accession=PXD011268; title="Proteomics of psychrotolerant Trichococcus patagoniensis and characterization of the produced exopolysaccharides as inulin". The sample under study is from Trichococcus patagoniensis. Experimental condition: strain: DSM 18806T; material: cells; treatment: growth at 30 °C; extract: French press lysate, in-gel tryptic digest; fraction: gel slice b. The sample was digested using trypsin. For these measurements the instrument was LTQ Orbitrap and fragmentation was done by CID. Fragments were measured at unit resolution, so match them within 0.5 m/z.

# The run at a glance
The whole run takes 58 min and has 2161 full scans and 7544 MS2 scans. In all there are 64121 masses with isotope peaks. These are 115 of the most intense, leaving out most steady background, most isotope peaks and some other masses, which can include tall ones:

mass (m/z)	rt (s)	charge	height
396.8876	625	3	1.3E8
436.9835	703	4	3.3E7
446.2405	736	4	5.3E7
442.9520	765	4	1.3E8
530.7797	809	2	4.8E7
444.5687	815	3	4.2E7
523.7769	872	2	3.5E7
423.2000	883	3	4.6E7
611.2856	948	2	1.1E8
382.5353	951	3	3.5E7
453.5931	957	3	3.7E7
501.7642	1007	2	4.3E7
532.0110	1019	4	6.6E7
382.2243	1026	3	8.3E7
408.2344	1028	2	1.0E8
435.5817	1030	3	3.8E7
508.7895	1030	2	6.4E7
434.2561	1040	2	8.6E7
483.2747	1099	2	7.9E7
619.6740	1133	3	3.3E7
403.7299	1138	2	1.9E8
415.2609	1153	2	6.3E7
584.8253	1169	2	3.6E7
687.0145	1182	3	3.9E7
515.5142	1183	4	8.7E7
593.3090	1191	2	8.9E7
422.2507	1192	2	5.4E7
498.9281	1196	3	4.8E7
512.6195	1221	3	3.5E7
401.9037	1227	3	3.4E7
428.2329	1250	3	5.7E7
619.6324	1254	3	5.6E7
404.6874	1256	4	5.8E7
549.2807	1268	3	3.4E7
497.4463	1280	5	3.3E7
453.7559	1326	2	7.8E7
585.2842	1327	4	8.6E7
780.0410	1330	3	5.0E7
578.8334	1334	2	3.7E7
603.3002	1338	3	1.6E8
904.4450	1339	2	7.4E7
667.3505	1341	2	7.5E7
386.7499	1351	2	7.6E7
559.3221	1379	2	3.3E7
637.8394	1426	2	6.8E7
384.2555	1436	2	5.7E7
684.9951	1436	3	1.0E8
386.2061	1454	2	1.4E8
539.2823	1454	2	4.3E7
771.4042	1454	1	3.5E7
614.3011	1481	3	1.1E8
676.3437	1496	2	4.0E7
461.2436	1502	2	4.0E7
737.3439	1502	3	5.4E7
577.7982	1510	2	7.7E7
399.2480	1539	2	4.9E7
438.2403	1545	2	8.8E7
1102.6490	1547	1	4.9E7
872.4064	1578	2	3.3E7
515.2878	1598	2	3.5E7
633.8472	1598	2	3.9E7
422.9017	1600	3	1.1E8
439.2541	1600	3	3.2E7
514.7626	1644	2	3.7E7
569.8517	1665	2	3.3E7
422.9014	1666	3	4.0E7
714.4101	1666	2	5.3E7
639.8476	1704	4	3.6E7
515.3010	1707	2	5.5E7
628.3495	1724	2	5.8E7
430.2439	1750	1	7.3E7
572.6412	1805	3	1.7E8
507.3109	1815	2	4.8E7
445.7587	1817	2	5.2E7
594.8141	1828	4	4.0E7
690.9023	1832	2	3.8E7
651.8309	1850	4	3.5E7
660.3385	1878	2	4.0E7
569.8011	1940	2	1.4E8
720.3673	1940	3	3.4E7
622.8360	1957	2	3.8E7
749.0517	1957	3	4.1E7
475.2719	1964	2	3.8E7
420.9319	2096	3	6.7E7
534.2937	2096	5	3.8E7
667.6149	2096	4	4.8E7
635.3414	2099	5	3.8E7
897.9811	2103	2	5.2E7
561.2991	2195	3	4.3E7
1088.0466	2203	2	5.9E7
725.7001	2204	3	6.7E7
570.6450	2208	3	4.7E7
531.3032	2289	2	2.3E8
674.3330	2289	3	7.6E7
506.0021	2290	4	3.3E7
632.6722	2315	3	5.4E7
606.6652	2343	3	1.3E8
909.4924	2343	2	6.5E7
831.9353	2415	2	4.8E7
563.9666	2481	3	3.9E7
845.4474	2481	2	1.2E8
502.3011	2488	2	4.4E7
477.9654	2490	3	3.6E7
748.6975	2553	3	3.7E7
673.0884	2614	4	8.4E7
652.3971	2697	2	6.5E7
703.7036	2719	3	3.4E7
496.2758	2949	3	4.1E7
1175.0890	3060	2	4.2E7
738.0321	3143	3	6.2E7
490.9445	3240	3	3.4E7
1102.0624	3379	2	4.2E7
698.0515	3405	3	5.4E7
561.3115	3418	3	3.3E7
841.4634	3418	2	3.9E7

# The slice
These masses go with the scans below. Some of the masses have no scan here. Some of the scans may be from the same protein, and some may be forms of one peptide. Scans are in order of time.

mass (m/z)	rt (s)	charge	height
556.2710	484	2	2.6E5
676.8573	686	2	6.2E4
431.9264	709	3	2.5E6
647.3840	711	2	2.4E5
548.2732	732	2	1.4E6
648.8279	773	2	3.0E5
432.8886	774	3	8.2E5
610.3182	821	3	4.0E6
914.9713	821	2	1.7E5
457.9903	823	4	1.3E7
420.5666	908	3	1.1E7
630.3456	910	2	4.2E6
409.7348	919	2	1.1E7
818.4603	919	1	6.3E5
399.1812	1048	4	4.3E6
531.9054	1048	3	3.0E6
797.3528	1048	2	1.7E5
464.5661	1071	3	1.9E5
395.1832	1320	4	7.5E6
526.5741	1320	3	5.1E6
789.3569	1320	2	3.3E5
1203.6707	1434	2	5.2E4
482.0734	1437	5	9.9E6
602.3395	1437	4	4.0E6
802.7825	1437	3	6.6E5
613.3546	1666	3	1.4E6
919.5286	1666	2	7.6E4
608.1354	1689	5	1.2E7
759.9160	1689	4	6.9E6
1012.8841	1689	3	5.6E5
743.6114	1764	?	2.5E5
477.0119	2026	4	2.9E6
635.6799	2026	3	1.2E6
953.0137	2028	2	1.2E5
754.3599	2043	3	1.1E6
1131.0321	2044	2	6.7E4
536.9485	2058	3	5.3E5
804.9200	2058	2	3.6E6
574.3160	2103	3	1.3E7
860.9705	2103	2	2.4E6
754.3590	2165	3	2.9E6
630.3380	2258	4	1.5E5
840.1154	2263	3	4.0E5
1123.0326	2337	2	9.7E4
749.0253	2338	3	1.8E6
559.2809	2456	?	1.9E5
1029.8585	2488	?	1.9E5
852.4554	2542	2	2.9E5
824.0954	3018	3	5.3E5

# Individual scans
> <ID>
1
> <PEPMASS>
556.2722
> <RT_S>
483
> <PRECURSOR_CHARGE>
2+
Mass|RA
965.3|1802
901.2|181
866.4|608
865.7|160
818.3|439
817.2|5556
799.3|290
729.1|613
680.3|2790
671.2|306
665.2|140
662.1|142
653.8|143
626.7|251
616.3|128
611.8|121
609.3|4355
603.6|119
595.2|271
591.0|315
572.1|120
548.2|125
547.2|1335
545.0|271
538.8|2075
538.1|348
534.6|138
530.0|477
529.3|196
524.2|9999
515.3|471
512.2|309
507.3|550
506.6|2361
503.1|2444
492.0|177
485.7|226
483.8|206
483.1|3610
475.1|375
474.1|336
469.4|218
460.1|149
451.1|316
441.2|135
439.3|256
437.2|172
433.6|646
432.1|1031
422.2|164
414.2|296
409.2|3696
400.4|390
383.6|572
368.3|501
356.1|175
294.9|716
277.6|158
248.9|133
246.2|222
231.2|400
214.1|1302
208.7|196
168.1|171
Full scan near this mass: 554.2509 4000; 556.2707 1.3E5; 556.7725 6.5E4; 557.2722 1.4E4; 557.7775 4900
Peak annotations:
- y2, 246.2
- y4, 512.2
- y5, 609.3
- y6, 680.3
- y7, 817.2
- y7++, 409.2
- b2, 294.9
- b3, 432.1
- b4, 503.1
- b6, 729.1
- b7, 866.4
- b8, 965.3
- y7-H2O, 799.3
- b3-H2O, 414.2
- a4, 475.1
- y8++ or b8++, 483.1
- precursor-H2O++, 547.2
- y7 iso1, 818.3
Potential peptides:
- FM(ox)HAPEHVK (confidence 99%)

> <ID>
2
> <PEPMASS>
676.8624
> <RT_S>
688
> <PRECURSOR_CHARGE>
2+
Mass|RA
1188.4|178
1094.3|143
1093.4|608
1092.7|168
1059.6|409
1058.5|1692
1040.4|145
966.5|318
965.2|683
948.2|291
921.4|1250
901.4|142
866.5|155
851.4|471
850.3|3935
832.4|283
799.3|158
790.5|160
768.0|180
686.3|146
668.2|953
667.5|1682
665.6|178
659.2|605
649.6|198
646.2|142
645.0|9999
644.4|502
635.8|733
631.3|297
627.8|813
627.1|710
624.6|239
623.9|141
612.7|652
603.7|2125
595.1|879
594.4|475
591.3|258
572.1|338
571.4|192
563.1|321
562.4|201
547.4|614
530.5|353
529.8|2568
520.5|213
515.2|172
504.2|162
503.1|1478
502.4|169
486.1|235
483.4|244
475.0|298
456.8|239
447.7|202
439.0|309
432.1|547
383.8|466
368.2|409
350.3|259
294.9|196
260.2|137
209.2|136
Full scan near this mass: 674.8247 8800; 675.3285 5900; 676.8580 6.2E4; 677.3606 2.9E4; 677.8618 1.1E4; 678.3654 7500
Against scan 1, the neutral mass is about 241.18 Da heavier. Shared peaks include that scan's b3, b4 and b8. Shifted by that mass, divided by the ion's charge: scan 1's y5 to 850.3 (y7 here), y6 to 921.4 (y8 here), y7 to 1058.5 (y9 here), y7++ to 529.8 (y9++ here).
Peak annotations:
- y7, 850.3
- y8, 921.4
- y9, 1058.5
- y9++, 529.8
- b3, 432.1
- b4, 503.1
- b8, 965.2
- b9, 1093.4
- y6-H2O++, 368.2
- y7-H2O, 832.4
- b4-NH3, 486.1
- a4, 475.0
- a5, 572.1
- b10++ or y10++, 603.7
- precursor-H2O++, 667.5
- b4 iso1, 504.2
- y7 iso1, 851.4
- y9 iso1, 1059.6
- b9 iso1, 1094.3
Potential peptides:
- FM(ox)HAPEHVKIK (confidence 99%)

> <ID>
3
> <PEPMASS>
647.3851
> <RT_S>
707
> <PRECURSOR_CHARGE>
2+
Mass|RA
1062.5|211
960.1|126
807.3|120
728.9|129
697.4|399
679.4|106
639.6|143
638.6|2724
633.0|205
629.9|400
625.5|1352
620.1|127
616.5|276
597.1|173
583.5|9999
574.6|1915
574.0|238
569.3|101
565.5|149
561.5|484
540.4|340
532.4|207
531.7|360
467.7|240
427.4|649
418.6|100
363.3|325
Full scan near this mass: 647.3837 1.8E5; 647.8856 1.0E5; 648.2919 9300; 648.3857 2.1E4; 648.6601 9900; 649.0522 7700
Peak annotations:
- y6, 697.4
- y7++, 427.4
- y9++, 540.4
- b5, 597.1
- b7, 807.3
- b10++, 574.6
- y9-NH3, 1062.5
Potential peptides:
- ITPERPLPSRK (confidence 98%)

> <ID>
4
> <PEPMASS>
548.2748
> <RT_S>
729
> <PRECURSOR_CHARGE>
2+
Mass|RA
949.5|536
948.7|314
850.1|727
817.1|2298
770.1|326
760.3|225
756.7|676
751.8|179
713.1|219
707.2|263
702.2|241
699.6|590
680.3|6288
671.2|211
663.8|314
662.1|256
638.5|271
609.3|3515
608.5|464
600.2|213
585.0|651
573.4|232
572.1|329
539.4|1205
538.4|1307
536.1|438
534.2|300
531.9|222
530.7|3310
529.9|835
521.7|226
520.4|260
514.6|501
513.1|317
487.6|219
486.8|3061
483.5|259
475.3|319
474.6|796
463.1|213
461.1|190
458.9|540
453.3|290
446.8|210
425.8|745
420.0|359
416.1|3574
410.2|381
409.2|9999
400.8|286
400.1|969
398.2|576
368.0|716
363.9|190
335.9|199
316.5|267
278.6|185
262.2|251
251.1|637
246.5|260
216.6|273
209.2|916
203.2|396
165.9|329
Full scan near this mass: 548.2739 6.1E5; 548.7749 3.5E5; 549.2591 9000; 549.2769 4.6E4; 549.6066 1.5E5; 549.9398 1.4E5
Relative to scan 1, this peptide measures about 15.99 Da lighter. Recurring here: scan 1's y5, y6, y7 and y7++. Moved by the same mass: that scan's b3 to 416.1, b8 to 949.5.
Peak annotations:
- y5, 609.3
- y6, 680.3
- y7, 817.1
- y7++, 409.2
- b3, 416.1
- b8, 949.5
- y7-H2O++, 400.1
- b3-H2O, 398.2
- a2, 251.1
Potential peptides:
- FMHAPEHVK (confidence 99%)

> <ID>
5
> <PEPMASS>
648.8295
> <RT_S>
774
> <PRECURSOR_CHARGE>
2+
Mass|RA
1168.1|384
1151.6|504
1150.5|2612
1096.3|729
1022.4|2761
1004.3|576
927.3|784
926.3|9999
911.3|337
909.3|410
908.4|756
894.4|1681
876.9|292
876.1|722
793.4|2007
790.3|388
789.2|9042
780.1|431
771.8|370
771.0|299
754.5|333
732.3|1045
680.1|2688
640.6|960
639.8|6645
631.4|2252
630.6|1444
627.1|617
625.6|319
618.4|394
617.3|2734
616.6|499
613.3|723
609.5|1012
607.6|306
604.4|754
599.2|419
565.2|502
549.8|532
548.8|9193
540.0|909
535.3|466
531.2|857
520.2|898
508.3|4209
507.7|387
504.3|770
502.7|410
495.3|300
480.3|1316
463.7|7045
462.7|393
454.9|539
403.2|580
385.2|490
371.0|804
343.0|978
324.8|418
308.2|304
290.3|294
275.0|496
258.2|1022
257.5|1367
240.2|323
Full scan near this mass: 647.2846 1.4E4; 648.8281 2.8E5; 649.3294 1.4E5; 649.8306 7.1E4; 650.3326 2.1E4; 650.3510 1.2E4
Peak annotations:
- y2, 275.0
- y3, 403.2
- y4, 504.3
- y5, 617.3
- y6, 732.3
- y7, 789.2
- y8, 926.3
- y8++, 463.7
- y9++, 520.2
- y10++, 548.8
- y11++, 613.3
- b4, 371.0
- b5, 508.3
- b6, 565.2
- b7, 680.1
- b8, 793.4
- b9, 894.4
- b10, 1022.4
- b11, 1150.5
- y3-H2O, 385.2
- y5-H2O, 599.2
- y8-H2O, 908.4
- y10-H2O++, 540.0
- b10-H2O, 1004.3
- a4, 343.0
- a5, 480.3
- b3 or y2-NH3, 258.2
- precursor-H2O++, 639.8
- y5 iso1, 618.4
- y7 iso1, 790.3
- y8 iso1, 927.3
- b11 iso1, 1151.6
Potential peptides:
- AEGIHGDLTQQK (confidence 99%)

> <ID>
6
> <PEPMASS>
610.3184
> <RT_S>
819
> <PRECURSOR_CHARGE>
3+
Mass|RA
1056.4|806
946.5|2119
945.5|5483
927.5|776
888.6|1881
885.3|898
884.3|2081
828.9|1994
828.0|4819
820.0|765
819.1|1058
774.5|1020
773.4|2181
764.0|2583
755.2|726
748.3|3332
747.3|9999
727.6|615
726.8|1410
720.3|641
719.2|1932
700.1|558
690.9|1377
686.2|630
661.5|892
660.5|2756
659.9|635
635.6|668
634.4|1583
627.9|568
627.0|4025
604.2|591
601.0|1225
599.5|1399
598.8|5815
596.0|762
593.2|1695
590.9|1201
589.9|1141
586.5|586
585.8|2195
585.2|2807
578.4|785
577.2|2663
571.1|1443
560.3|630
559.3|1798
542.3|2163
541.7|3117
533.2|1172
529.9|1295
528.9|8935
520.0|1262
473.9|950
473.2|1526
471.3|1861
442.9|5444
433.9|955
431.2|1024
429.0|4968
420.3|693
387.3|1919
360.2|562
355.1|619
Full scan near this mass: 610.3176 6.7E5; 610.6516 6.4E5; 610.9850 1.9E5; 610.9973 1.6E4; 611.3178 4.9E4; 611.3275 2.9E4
Peak annotations:
- y3, 431.2
- y4, 559.3
- y5, 660.5
- y6, 773.4
- y6++, 387.3
- y7, 888.6
- y8, 945.5
- y8++, 473.2
- y9++, 541.7
- y10++, 598.8
- y11++, 627.0
- y13++, 726.8
- b5, 577.2
- b6, 634.4
- b7, 747.3
- b8, 884.3
- b8++, 442.9
- b9++, 471.3
- b10, 1056.4
- b10++, 528.9
- b11++, 585.2
- b12++, 635.6
- b13++, 700.1
- b14++, 764.0
- b15++, 828.0
- y8-H2O, 927.5
- b3-NH3, 360.2
- b15-H2O++, 819.1
- a4, 420.3
- y4 iso1, 560.3
- b5 iso1, 578.4
- y5 iso1, 661.5
- b7 iso1, 748.3
- y6 iso1, 774.5
- b8 iso1, 885.3
- y8 iso1, 946.5
Potential peptides:
- GYRAEGIHGDLTQQKR (confidence 99%)

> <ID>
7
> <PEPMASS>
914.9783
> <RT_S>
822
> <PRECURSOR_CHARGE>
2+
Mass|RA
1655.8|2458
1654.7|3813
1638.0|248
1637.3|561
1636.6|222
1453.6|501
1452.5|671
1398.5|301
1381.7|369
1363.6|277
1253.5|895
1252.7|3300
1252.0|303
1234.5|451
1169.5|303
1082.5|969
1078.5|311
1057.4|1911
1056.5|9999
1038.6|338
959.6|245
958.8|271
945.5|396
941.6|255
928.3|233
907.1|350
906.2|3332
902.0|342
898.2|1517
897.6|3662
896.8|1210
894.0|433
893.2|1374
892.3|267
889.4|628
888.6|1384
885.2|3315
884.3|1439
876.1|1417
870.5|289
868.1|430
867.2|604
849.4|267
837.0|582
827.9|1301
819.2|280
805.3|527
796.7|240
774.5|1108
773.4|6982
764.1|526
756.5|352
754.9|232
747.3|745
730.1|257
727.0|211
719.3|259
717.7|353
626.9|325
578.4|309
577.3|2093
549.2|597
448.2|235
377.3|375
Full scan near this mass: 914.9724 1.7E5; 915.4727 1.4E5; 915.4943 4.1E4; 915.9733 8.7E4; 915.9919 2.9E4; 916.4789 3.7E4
Same neutral mass as scan 6, at another charge and at about the same time. The peaks in common include scan 6's b7, b8, b10, b15++, y6, y7, y8 and y13++.
Peak annotations:
- y6, 773.4
- y7, 888.6
- y8, 945.5
- y9, 1082.5
- y11, 1252.7
- y13++, 727.0
- b3, 377.3
- b4, 448.2
- b5, 577.3
- b7, 747.3
- b8, 884.3
- b9, 941.6
- b10, 1056.5
- b11, 1169.5
- b13, 1398.5
- b15, 1654.7
- b15++, 827.9
- y6-NH3, 756.5
- y7-H2O, 870.5
- y12-H2O, 1363.6
- b8-NH3, 867.2
- b10-H2O, 1038.6
- a5, 549.2
- a7, 719.3
- precursor-H2O++, 906.2
- b5 iso1, 578.4
- y6 iso1, 774.5
- b8-NH3 iso1, 868.1
- b10 iso1, 1057.4
- b15 iso1, 1655.8
Potential peptides:
- GYRAEGIHGDLTQQKR (confidence 99%)

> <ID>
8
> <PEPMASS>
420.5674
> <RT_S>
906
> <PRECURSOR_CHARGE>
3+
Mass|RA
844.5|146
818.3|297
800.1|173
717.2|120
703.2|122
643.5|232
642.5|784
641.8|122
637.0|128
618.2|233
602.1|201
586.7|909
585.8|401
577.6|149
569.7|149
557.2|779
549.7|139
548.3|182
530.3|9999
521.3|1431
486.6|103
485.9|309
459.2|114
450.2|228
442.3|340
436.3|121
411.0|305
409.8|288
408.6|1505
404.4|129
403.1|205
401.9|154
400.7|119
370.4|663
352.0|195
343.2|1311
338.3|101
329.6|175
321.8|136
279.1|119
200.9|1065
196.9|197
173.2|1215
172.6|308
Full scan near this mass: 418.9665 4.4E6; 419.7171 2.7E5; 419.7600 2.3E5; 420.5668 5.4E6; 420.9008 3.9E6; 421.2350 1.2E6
Peak annotations:
- y3, 343.2
- y4, 442.3
- y10++, 530.3
- y11++, 586.7
- b2, 200.9
- b6, 602.1
- b8, 818.3
- y10-H2O++, 521.3
- b9-H2O++, 450.2
- a2, 173.2
Potential peptides:
- SLSKDATDVPVK (confidence 99%)

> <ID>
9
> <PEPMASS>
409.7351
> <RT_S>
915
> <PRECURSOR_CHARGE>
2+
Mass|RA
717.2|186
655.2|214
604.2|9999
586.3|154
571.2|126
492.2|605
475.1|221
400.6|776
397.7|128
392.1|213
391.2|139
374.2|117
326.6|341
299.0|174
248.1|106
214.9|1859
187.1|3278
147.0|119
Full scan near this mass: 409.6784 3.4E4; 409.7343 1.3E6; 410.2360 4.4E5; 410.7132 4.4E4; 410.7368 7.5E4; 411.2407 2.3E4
Peak annotations:
- y1, 147.0
- y2, 248.1
- y4, 475.1
- y5, 604.2
- b2, 214.9
- b5, 571.2
- b6-NH3, 655.2
- a2, 187.1
- precursor-H2O++, 400.6
Potential peptides:
- TIENLTK (confidence 99%)

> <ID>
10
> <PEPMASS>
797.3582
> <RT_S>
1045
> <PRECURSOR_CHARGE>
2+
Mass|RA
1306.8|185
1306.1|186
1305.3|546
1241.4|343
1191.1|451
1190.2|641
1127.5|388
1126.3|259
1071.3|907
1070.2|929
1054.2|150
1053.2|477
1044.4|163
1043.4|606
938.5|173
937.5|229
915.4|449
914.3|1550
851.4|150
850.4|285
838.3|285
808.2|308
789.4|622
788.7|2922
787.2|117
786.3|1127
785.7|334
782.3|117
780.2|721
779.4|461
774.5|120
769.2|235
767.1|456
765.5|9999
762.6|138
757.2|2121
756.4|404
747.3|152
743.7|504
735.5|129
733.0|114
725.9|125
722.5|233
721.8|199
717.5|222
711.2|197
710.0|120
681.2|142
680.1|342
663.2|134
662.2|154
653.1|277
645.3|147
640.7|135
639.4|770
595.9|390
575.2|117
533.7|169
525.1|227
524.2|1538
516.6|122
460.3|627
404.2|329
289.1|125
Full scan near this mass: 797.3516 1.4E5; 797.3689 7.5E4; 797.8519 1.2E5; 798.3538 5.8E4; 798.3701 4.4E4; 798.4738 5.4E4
Peak annotations:
- y4, 524.2
- y5, 639.4
- y6, 786.3
- y7, 914.3
- y8, 1043.4
- y9++, 595.9
- y11++, 717.5
- b3, 404.2
- b5, 680.1
- b6, 808.2
- b8, 1070.2
- y6-NH3, 769.2
- b7-H2O, 937.5
- a6, 780.2
- y4 iso1, 525.1
- b5 iso1, 681.2
- y6 iso1, 787.2
- y7 iso1, 915.4
- y8 iso1, 1044.4
Potential peptides:
- C(cam)KDFEKFDTM(ox)TR (confidence 99%)

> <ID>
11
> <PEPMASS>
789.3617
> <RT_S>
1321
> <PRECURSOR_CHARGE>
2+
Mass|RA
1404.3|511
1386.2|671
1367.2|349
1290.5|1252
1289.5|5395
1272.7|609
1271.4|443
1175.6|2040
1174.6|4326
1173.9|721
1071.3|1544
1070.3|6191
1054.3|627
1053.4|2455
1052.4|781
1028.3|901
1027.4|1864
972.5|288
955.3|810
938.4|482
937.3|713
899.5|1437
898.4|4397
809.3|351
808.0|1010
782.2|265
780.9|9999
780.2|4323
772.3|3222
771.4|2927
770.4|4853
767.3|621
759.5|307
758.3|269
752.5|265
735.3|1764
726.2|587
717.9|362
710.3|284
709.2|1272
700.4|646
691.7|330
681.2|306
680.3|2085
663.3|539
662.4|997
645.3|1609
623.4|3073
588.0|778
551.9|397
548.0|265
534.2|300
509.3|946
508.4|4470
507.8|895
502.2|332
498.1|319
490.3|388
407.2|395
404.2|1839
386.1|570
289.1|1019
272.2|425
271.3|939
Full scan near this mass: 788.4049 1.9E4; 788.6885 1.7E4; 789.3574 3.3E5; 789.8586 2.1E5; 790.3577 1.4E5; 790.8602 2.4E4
Compared with scan 10, the neutral mass is about 15.99 Da lighter. Shared peaks include scan 10's b3, b5 and b8. Moved by the same mass: that scan's y4 to 508.4, y5 to 623.4, y6 to 770.4, y7 to 898.4, y8 to 1027.4.
Peak annotations:
- y3, 407.2
- y4, 508.4
- y5, 623.4
- y6, 770.4
- y7, 898.4
- y8, 1027.4
- y9, 1174.6
- y9++, 588.0
- y10, 1289.5
- y10++, 645.3
- y11++, 709.2
- b2, 289.1
- b3, 404.2
- b5, 680.3
- b7, 955.3
- b8, 1070.3
- y4-H2O, 490.3
- y10-H2O, 1271.4
- y10-NH3, 1272.7
- b2-H2O, 271.3
- b3-H2O, 386.1
- b4-NH3, 534.2
- b5-H2O, 662.4
- b7-H2O, 937.3
- b8-H2O, 1052.4
- b8-NH3, 1053.4
- precursor-H2O++, 780.2
- y4 iso1, 509.3
- b5 iso1, 681.2
- y6 iso1, 771.4
- y7 iso1, 899.5
- y8 iso1, 1028.3
- b8-NH3 iso1, 1054.3
- b8 iso1, 1071.3
- y9 iso1, 1175.6
- y10 iso1, 1290.5
Potential peptides:
- C(cam)KDFEKFDTMTR (confidence 99%)

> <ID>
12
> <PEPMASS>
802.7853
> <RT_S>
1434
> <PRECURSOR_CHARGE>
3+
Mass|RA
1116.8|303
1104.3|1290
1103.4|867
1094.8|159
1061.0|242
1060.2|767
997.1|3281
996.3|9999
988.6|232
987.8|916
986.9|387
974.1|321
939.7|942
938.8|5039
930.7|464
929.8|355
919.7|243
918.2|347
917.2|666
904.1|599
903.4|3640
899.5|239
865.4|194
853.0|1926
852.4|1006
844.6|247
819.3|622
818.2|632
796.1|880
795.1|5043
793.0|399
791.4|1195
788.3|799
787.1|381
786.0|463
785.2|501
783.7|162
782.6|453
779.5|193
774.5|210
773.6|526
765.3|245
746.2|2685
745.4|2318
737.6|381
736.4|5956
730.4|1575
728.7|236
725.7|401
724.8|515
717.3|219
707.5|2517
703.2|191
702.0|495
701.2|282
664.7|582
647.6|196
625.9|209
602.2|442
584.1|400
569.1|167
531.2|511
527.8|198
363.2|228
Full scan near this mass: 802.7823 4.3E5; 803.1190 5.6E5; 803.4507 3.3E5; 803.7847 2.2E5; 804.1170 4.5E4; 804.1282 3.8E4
Peak annotations:
- y13++, 745.4
- y14++, 795.1
- y15++, 852.4
- y16++, 903.4
- y17++, 938.8
- y18++, 996.3
- y19++, 1060.2
- y20++, 1103.4
- y20+++, 736.4
- b5, 531.2
- b6, 602.2
- b17++, 919.7
- b21++, 1116.8
- b9-H2O, 899.5
- y6-H2O or y19+++, 707.5
- y20-H2O+++ or y20-NH3+++, 730.4
Potential peptides:
- SLSKDATDVPVKITPERPLPSR (confidence 99%)

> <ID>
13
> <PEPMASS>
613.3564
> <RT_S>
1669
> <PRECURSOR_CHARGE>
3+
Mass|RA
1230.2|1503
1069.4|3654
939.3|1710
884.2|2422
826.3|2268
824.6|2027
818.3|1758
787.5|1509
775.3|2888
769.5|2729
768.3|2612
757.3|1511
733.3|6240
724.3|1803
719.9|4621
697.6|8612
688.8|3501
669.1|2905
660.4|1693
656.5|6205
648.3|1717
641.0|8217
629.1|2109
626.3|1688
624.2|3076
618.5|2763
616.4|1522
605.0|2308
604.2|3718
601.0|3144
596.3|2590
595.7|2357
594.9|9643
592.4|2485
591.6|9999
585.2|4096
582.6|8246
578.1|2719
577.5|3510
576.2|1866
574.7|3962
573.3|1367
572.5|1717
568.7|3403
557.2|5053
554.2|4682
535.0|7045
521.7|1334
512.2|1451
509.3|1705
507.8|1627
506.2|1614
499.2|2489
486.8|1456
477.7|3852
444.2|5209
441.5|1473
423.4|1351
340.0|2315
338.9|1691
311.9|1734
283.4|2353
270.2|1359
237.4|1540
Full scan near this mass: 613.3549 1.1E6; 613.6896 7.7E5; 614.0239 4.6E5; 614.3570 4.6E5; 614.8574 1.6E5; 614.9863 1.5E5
Peak annotations:
- y4, 444.2
- y5, 557.2
- y6, 656.5
- y7, 769.5
- y8, 826.3
- y9++, 477.7
- b8, 884.2
- b10, 1069.4
- b11++, 591.6
- b12++, 641.0
- b13++, 697.6
- b14++, 733.3
- b5-H2O, 554.2
- b14-H2O++, 724.3
Potential peptides:
- INTENKAIQGIVIAPTR (confidence 99%)

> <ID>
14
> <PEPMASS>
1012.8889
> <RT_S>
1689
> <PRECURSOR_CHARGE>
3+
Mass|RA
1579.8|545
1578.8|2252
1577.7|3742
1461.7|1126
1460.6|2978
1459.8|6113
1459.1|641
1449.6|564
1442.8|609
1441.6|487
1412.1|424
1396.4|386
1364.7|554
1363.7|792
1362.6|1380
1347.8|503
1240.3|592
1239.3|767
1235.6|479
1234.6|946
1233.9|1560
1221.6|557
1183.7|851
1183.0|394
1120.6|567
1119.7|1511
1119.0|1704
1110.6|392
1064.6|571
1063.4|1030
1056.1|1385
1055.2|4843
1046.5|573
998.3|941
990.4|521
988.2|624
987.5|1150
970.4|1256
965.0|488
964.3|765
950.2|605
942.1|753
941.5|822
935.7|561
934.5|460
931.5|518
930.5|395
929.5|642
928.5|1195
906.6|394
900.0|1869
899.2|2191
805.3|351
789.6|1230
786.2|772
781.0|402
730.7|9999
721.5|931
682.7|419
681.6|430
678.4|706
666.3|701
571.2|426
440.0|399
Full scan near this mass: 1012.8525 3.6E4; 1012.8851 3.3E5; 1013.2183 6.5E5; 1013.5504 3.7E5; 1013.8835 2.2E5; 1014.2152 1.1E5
Peak annotations:
- y7, 805.3
- y8, 934.5
- y9, 1063.4
- y12, 1362.6
- y13, 1459.8
- y13++, 730.7
- y16++, 899.2
- y19++, 1055.2
- y20++, 1119.0
- y21++, 1183.0
- y22++, 1233.9
- b5, 571.2
- b8, 928.5
- b14, 1577.7
- b14++, 789.6
- b18++, 987.5
- b25++, 1396.4
- y13-H2O, 1441.6
- b11-H2O, 1221.6
- b8 iso1, 929.5
- y9 iso1, 1064.6
- y12 iso1, 1363.7
- y13 iso1, 1460.6
- b14 iso1, 1578.8
Potential peptides:
- TIENLTKKPITPLQPPSDEEAFRGQVK (confidence 99%)

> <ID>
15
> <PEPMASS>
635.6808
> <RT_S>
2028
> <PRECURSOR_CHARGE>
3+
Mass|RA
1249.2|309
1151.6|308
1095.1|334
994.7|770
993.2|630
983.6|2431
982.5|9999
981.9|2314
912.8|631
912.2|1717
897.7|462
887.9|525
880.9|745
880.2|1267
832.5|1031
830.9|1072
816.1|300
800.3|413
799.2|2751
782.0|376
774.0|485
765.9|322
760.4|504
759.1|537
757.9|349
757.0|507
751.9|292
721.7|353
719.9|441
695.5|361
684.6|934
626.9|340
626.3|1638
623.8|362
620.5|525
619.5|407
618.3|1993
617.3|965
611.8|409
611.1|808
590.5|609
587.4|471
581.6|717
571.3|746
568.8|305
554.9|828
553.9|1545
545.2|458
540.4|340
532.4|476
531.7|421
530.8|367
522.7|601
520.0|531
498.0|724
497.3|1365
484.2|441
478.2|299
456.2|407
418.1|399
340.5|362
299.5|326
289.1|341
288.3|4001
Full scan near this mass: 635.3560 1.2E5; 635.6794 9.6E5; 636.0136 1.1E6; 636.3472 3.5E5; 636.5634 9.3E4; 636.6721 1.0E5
Peak annotations:
- y6, 799.2
- y7, 912.2
- y12++, 684.6
- y15++, 832.5
- b10++, 497.3
- b12++, 611.1
- b14++, 757.0
- b15++, 830.9
- b9-H2O+++, 288.3
- b11++ or b15+++, 553.9
- b9 or b16++, 880.2
- y6 iso1, 800.3
Potential peptides:
- IKASHASANLIDQYFVK (confidence 99%)

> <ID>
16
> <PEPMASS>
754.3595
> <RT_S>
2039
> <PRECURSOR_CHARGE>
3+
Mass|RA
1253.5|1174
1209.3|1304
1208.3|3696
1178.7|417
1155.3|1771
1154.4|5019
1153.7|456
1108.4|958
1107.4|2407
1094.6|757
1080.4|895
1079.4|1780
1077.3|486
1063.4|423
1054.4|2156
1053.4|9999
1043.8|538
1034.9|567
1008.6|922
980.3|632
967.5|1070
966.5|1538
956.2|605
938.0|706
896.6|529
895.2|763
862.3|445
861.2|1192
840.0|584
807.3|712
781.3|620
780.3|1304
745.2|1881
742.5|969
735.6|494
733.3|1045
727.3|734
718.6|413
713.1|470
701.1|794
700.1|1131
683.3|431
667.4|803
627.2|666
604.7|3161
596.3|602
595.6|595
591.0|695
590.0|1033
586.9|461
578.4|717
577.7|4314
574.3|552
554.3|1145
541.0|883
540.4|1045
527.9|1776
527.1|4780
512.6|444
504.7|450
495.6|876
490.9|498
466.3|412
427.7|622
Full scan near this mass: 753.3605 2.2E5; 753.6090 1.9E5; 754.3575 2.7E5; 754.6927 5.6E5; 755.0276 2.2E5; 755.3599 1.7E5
Peak annotations:
- y5, 713.1
- y7, 956.2
- y8, 1053.4
- y8++, 527.1
- y9, 1154.4
- y9++, 577.7
- y10, 1253.5
- y10++, 627.2
- b6, 574.3
- b9, 861.2
- b10++, 504.7
- b11, 1107.4
- b11++, 554.3
- b12, 1208.3
- b12++, 604.7
- b19++, 1043.8
- b10-H2O++, 495.6
- b9 iso1, 862.3
- y8 iso1, 1054.4
- b11 iso1, 1108.4
- y9 iso1, 1155.3
- b12 iso1, 1209.3
Potential peptides:
- AGKEGMSVTFVTPNEM(ox)DYLR (confidence 90%)

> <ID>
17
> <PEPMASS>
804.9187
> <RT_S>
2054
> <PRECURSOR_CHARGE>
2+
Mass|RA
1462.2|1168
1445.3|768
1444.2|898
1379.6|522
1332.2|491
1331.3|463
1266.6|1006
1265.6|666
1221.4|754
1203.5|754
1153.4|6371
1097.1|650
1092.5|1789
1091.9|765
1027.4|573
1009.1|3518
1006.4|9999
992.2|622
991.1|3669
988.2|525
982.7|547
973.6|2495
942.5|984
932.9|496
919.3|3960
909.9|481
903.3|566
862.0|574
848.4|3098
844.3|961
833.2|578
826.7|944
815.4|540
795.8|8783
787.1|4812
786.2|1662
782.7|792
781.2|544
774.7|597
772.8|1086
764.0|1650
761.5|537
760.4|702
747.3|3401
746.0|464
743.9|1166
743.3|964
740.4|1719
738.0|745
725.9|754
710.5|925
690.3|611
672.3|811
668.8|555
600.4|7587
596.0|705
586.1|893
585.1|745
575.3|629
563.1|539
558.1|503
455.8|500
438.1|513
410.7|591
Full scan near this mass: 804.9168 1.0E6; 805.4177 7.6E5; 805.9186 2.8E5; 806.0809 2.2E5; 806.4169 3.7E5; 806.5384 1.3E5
Peak annotations:
- y5, 600.4
- y6, 747.3
- y7, 848.4
- y8, 919.3
- y9, 1006.4
- y10, 1153.4
- y11, 1266.6
- y12, 1379.6
- b6, 690.3
- b9, 1009.1
- b11, 1221.4
- b4-H2O, 438.1
- b5-NH3, 586.1
- b6-H2O, 672.3
- b7-H2O, 743.3
- b8-H2O, 844.3
- b11-H2O, 1203.5
- a5, 575.3
- precursor-H2O++, 795.8
Potential peptides:
- QTLLFSATM(ox)PDQIK (confidence 99%)

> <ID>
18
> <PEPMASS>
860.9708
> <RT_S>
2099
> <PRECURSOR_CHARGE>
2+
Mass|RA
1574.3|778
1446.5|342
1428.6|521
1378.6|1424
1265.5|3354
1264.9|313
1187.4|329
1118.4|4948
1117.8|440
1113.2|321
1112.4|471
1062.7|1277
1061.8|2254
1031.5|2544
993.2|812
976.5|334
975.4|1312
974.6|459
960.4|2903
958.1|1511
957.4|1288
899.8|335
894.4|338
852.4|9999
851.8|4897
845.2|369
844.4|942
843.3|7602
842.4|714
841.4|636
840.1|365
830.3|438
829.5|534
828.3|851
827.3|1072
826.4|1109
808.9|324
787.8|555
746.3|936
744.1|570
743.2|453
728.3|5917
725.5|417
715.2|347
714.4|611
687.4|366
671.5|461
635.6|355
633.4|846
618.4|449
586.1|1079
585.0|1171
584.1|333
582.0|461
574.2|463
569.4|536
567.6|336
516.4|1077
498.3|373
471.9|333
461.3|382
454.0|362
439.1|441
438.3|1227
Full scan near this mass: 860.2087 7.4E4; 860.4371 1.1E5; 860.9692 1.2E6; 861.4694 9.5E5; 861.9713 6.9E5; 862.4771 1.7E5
Against scan 17, this peptide measures about 112.10 Da heavier. Moved by the same mass: scan 17's y7 to 960.4 (y8 here), y8 to 1031.5 (y9 here), y9 to 1118.4 (y10 here), y10 to 1265.5 (y11 here), y11 to 1378.6 (y12 here).
Peak annotations:
- y6, 728.3
- y8, 960.4
- y9, 1031.5
- y10, 1118.4
- y11, 1265.5
- y11++, 633.4
- y12, 1378.6
- y13++, 746.3
- b13, 1446.5
- y4-H2O, 498.3
- y7-H2O, 841.4
- y7-NH3, 842.4
- b4-H2O, 438.3
- b9-H2O, 975.4
- b11-H2O, 1187.4
- b13-H2O, 1428.6
- y9++ or y4, 516.4
- precursor-H2O++, 851.8
Potential peptides:
- QTLLFSATMPDQIKK (confidence 99%)

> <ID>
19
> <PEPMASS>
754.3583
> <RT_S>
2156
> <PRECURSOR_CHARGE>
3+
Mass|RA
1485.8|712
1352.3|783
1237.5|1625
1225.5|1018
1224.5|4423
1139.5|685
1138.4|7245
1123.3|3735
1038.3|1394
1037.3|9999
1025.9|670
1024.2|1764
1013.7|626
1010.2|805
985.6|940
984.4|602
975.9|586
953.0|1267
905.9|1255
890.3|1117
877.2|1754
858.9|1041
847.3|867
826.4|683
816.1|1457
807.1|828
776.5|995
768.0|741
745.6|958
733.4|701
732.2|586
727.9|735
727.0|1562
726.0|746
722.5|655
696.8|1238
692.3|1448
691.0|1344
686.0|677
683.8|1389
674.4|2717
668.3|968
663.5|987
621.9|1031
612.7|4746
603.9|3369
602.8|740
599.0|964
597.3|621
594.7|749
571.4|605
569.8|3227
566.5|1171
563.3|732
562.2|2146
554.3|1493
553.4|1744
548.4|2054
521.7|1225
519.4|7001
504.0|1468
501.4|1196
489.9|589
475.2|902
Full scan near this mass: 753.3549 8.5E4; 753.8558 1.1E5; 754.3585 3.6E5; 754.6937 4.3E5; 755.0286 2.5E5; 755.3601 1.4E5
Peak annotations:
- y6, 826.4
- y8, 1037.3
- y8++, 519.4
- y9, 1138.4
- y9++, 569.8
- y10, 1237.5
- b9, 877.2
- b10, 1024.2
- b11, 1123.3
- b11++, 562.2
- b12, 1224.5
- b12++, 612.7
- b17++, 905.9
- y11-H2O++, 683.8
- b12-H2O++, 603.9
- y8 iso1, 1038.3
- y9 iso1, 1139.5
- b12 iso1, 1225.5
Potential peptides:
- AGKEGM(ox)SVTFVTPNEMDYLR (confidence 90%)

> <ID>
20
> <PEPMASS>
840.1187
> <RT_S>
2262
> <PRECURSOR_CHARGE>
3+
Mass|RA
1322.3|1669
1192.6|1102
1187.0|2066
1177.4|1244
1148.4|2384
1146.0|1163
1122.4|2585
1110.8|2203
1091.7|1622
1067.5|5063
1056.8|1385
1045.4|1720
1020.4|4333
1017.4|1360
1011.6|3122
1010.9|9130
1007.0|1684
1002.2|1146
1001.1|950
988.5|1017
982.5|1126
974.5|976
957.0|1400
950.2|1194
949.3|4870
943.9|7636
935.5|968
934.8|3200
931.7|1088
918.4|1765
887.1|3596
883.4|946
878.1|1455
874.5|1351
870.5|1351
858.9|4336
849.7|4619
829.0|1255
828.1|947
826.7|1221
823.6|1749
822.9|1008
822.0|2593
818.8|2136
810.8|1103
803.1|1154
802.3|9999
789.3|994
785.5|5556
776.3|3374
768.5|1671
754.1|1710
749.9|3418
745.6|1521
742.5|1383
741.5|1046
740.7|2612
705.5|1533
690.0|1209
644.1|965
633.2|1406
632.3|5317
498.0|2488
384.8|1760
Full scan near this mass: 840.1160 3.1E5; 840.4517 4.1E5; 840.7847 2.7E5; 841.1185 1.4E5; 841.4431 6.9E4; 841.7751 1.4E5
Peak annotations:
- y5, 632.3
- y7, 802.3
- y8, 949.3
- y9, 1020.4
- y11, 1192.6
- y15++, 768.5
- y16++, 818.8
- y18++, 918.4
- y19++, 982.5
- y20++, 1010.9
- y21++, 1067.5
- b4, 384.8
- b5, 498.0
- b8, 754.1
- b16++, 749.9
- b17++, 785.5
- b18++, 858.9
- b19++, 887.1
- b20++, 943.9
- b23++, 1122.4
- b24++, 1187.0
- b17-H2O++, 776.3
- b20-H2O++, 934.8
- y5 iso1, 633.2
- y7 iso1, 803.1
- y8 iso1, 950.2
Potential peptides:
- GLDVIGQAQTGTGKTAAFGLPM(ox)LQK (confidence 99%)

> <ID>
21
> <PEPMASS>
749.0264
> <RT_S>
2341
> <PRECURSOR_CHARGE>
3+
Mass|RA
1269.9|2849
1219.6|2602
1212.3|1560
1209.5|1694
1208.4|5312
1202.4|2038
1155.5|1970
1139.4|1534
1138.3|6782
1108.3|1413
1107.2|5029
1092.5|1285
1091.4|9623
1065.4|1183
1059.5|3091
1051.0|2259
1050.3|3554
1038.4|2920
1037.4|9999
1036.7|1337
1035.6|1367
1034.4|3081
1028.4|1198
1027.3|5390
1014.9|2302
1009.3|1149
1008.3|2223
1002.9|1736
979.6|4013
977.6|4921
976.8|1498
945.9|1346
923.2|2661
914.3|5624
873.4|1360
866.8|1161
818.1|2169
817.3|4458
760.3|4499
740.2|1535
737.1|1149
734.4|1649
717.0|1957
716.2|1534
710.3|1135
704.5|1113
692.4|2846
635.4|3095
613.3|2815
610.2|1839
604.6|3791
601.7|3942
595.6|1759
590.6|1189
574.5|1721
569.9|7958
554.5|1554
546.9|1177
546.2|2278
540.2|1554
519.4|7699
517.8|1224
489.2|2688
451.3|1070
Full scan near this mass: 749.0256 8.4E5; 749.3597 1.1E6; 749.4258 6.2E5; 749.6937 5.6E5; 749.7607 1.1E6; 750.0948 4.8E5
Against scan 19, this peptide measures about 16.00 Da lighter. Shared peaks include that scan's y8, y9 and y9++. Moved by the same mass, divided by the ion's charge: that scan's b10 to 1008.3, b11 to 1107.2, b11++ to 554.5, b12 to 1208.4, b12++ to 604.6.
Peak annotations:
- y8, 1037.4
- y9, 1138.3
- y9++, 569.9
- b8, 760.3
- b10, 1008.3
- b11, 1107.2
- b11++, 554.5
- b12, 1208.4
- b12++, 604.6
- b14++, 710.3
- b18++, 979.6
- b10 iso1, 1009.3
- y8 iso1, 1038.4
- b11 iso1, 1108.3
- y9 iso1, 1139.4
- b12 iso1, 1209.5
Potential peptides:
- AGKEGMSVTFVTPNEMDYLR (confidence 99%)

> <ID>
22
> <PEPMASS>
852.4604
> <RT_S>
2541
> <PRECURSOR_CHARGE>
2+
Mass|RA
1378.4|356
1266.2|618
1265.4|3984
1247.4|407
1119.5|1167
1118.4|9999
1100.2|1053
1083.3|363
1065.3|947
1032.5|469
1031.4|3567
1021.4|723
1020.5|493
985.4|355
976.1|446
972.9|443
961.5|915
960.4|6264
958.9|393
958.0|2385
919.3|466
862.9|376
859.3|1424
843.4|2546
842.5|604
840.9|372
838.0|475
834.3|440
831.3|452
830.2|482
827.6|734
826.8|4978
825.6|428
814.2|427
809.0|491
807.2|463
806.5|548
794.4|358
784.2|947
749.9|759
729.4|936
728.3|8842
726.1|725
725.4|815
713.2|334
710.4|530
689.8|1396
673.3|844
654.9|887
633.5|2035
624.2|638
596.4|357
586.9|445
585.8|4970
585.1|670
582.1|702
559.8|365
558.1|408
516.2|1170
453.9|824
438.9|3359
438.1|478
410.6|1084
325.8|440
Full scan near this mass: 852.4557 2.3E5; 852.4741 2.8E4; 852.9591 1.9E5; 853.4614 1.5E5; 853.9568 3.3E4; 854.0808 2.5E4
Relative to scan 18, this peptide measures about 17.02 Da lighter. The peaks in common include scan 18's y6, y8, y9, y10, y11 and y11++.
Peak annotations:
- y4, 516.2
- y6, 728.3
- y7, 859.3
- y8, 960.4
- y9, 1031.4
- y10, 1118.4
- y10++, 559.8
- y11, 1265.4
- y11++, 633.5
- y12++, 689.8
- b6, 673.3
- y11-H2O, 1247.4
- precursor-H2O++, 843.4
- y6 iso1, 729.4
- y8 iso1, 961.5
- y9 iso1, 1032.5
- y10 iso1, 1119.5
- y11 iso1, 1266.2
Potential peptides:
- (pyro)-QTLLFSATMPDQIKK (confidence 99%)

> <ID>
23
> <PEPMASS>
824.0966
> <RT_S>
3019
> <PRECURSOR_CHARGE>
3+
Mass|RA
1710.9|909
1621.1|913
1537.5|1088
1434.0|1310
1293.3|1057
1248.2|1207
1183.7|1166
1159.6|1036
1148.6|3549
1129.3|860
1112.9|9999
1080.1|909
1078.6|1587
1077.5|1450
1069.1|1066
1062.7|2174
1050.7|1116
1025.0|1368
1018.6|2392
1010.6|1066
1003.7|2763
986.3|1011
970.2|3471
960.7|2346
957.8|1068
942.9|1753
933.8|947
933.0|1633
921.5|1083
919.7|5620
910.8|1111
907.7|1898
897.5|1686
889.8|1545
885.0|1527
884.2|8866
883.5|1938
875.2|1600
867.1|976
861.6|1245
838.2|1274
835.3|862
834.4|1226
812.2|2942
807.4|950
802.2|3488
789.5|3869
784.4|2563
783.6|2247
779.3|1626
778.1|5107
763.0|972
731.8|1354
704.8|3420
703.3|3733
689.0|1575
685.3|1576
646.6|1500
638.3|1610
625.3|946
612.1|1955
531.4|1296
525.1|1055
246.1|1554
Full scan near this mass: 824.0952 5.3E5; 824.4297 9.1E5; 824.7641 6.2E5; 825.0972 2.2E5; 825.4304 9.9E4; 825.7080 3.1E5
Peak annotations:
- y2, 246.1
- y5, 531.4
- y7, 703.3
- y8, 802.2
- y10, 1062.7
- y14++, 731.8
- b13++, 704.8
- b14++, 778.1
- b16++, 884.2
- b18++, 970.2
- b20++, 1077.5
- b21++, 1112.9
- b22++, 1148.6
- y7-H2O, 685.3
- y8-H2O, 784.4
- y9-H2O, 897.5
- y19-H2O++, 1003.7
- b12-H2O++, 638.3
- y17++ or b17++, 919.7
Potential peptides:
- M(ox)SVLNAFKTGDLDFLVATDVAAR (confidence 99%)

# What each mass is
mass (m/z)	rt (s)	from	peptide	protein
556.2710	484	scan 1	FM(ox)HAPEHVK	cshA
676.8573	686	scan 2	FM(ox)HAPEHVKIK	cshA
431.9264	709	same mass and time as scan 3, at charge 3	ITPERPLPSRK	cshA
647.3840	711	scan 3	ITPERPLPSRK	cshA
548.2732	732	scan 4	FMHAPEHVK	cshA
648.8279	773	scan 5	AEGIHGDLTQQK	cshA
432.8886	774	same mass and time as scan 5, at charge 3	AEGIHGDLTQQK	cshA
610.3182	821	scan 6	GYRAEGIHGDLTQQKR	cshA
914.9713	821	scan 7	GYRAEGIHGDLTQQKR	cshA
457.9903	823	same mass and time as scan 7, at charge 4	GYRAEGIHGDLTQQKR	cshA
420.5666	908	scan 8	SLSKDATDVPVK	cshA
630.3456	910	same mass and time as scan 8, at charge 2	SLSKDATDVPVK	cshA
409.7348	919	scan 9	TIENLTK	cshA
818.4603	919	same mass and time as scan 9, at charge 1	TIENLTK	cshA
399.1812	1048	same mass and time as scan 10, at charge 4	C(cam)KDFEKFDTM(ox)TR	cshA
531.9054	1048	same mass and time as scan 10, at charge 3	C(cam)KDFEKFDTM(ox)TR	cshA
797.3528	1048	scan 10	C(cam)KDFEKFDTM(ox)TR	cshA
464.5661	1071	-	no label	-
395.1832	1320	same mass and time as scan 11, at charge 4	C(cam)KDFEKFDTMTR	cshA
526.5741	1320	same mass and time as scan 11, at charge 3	C(cam)KDFEKFDTMTR	cshA
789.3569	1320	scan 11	C(cam)KDFEKFDTMTR	cshA
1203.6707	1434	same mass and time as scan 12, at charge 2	SLSKDATDVPVKITPERPLPSR	cshA
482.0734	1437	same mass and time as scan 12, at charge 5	SLSKDATDVPVKITPERPLPSR	cshA
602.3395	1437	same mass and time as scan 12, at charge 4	SLSKDATDVPVKITPERPLPSR	cshA
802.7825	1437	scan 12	SLSKDATDVPVKITPERPLPSR	cshA
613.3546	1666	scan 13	INTENKAIQGIVIAPTR	cshA
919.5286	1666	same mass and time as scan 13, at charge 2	INTENKAIQGIVIAPTR	cshA
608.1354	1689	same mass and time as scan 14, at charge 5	TIENLTKKPITPLQPPSDEEAFRGQVK	cshA
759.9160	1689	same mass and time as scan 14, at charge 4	TIENLTKKPITPLQPPSDEEAFRGQVK	cshA
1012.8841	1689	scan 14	TIENLTKKPITPLQPPSDEEAFRGQVK	cshA
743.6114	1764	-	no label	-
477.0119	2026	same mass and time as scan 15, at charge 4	IKASHASANLIDQYFVK	cshA
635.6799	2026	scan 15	IKASHASANLIDQYFVK	cshA
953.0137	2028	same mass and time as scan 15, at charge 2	IKASHASANLIDQYFVK	cshA
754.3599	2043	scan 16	AGKEGMSVTFVTPNEM(ox)DYLR	cshA
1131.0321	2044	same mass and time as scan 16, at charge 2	AGKEGMSVTFVTPNEM(ox)DYLR	cshA
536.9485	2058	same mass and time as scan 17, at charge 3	QTLLFSATM(ox)PDQIK	cshA
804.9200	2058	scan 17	QTLLFSATM(ox)PDQIK	cshA
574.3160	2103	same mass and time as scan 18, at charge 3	QTLLFSATMPDQIKK	cshA
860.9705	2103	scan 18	QTLLFSATMPDQIKK	cshA
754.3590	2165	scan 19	AGKEGM(ox)SVTFVTPNEMDYLR	cshA
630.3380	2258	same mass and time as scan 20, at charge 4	GLDVIGQAQTGTGKTAAFGLPM(ox)LQK	cshA
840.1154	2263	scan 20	GLDVIGQAQTGTGKTAAFGLPM(ox)LQK	cshA
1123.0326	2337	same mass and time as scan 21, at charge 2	AGKEGMSVTFVTPNEMDYLR	cshA
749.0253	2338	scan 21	AGKEGMSVTFVTPNEMDYLR	cshA
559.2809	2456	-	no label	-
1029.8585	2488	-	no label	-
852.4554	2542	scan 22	(pyro)-QTLLFSATMPDQIKK	cshA
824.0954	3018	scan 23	M(ox)SVLNAFKTGDLDFLVATDVAAR	cshA

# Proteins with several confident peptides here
- Scans 1, 2, 3, 4, 5, 6, 7, 8, 9, 10, 11, 12, 13, 14, 15, 16, 17, 18, 19, 20, 21, 22 and 23: 17 peptides of DEAD-box ATP-dependent RNA helicase CshA (cshA, A0A2T5IF61). These scans cover residues 38-79, 176-190, 195-232, 263-301, 333-379 and 420-442 of its 524 residues.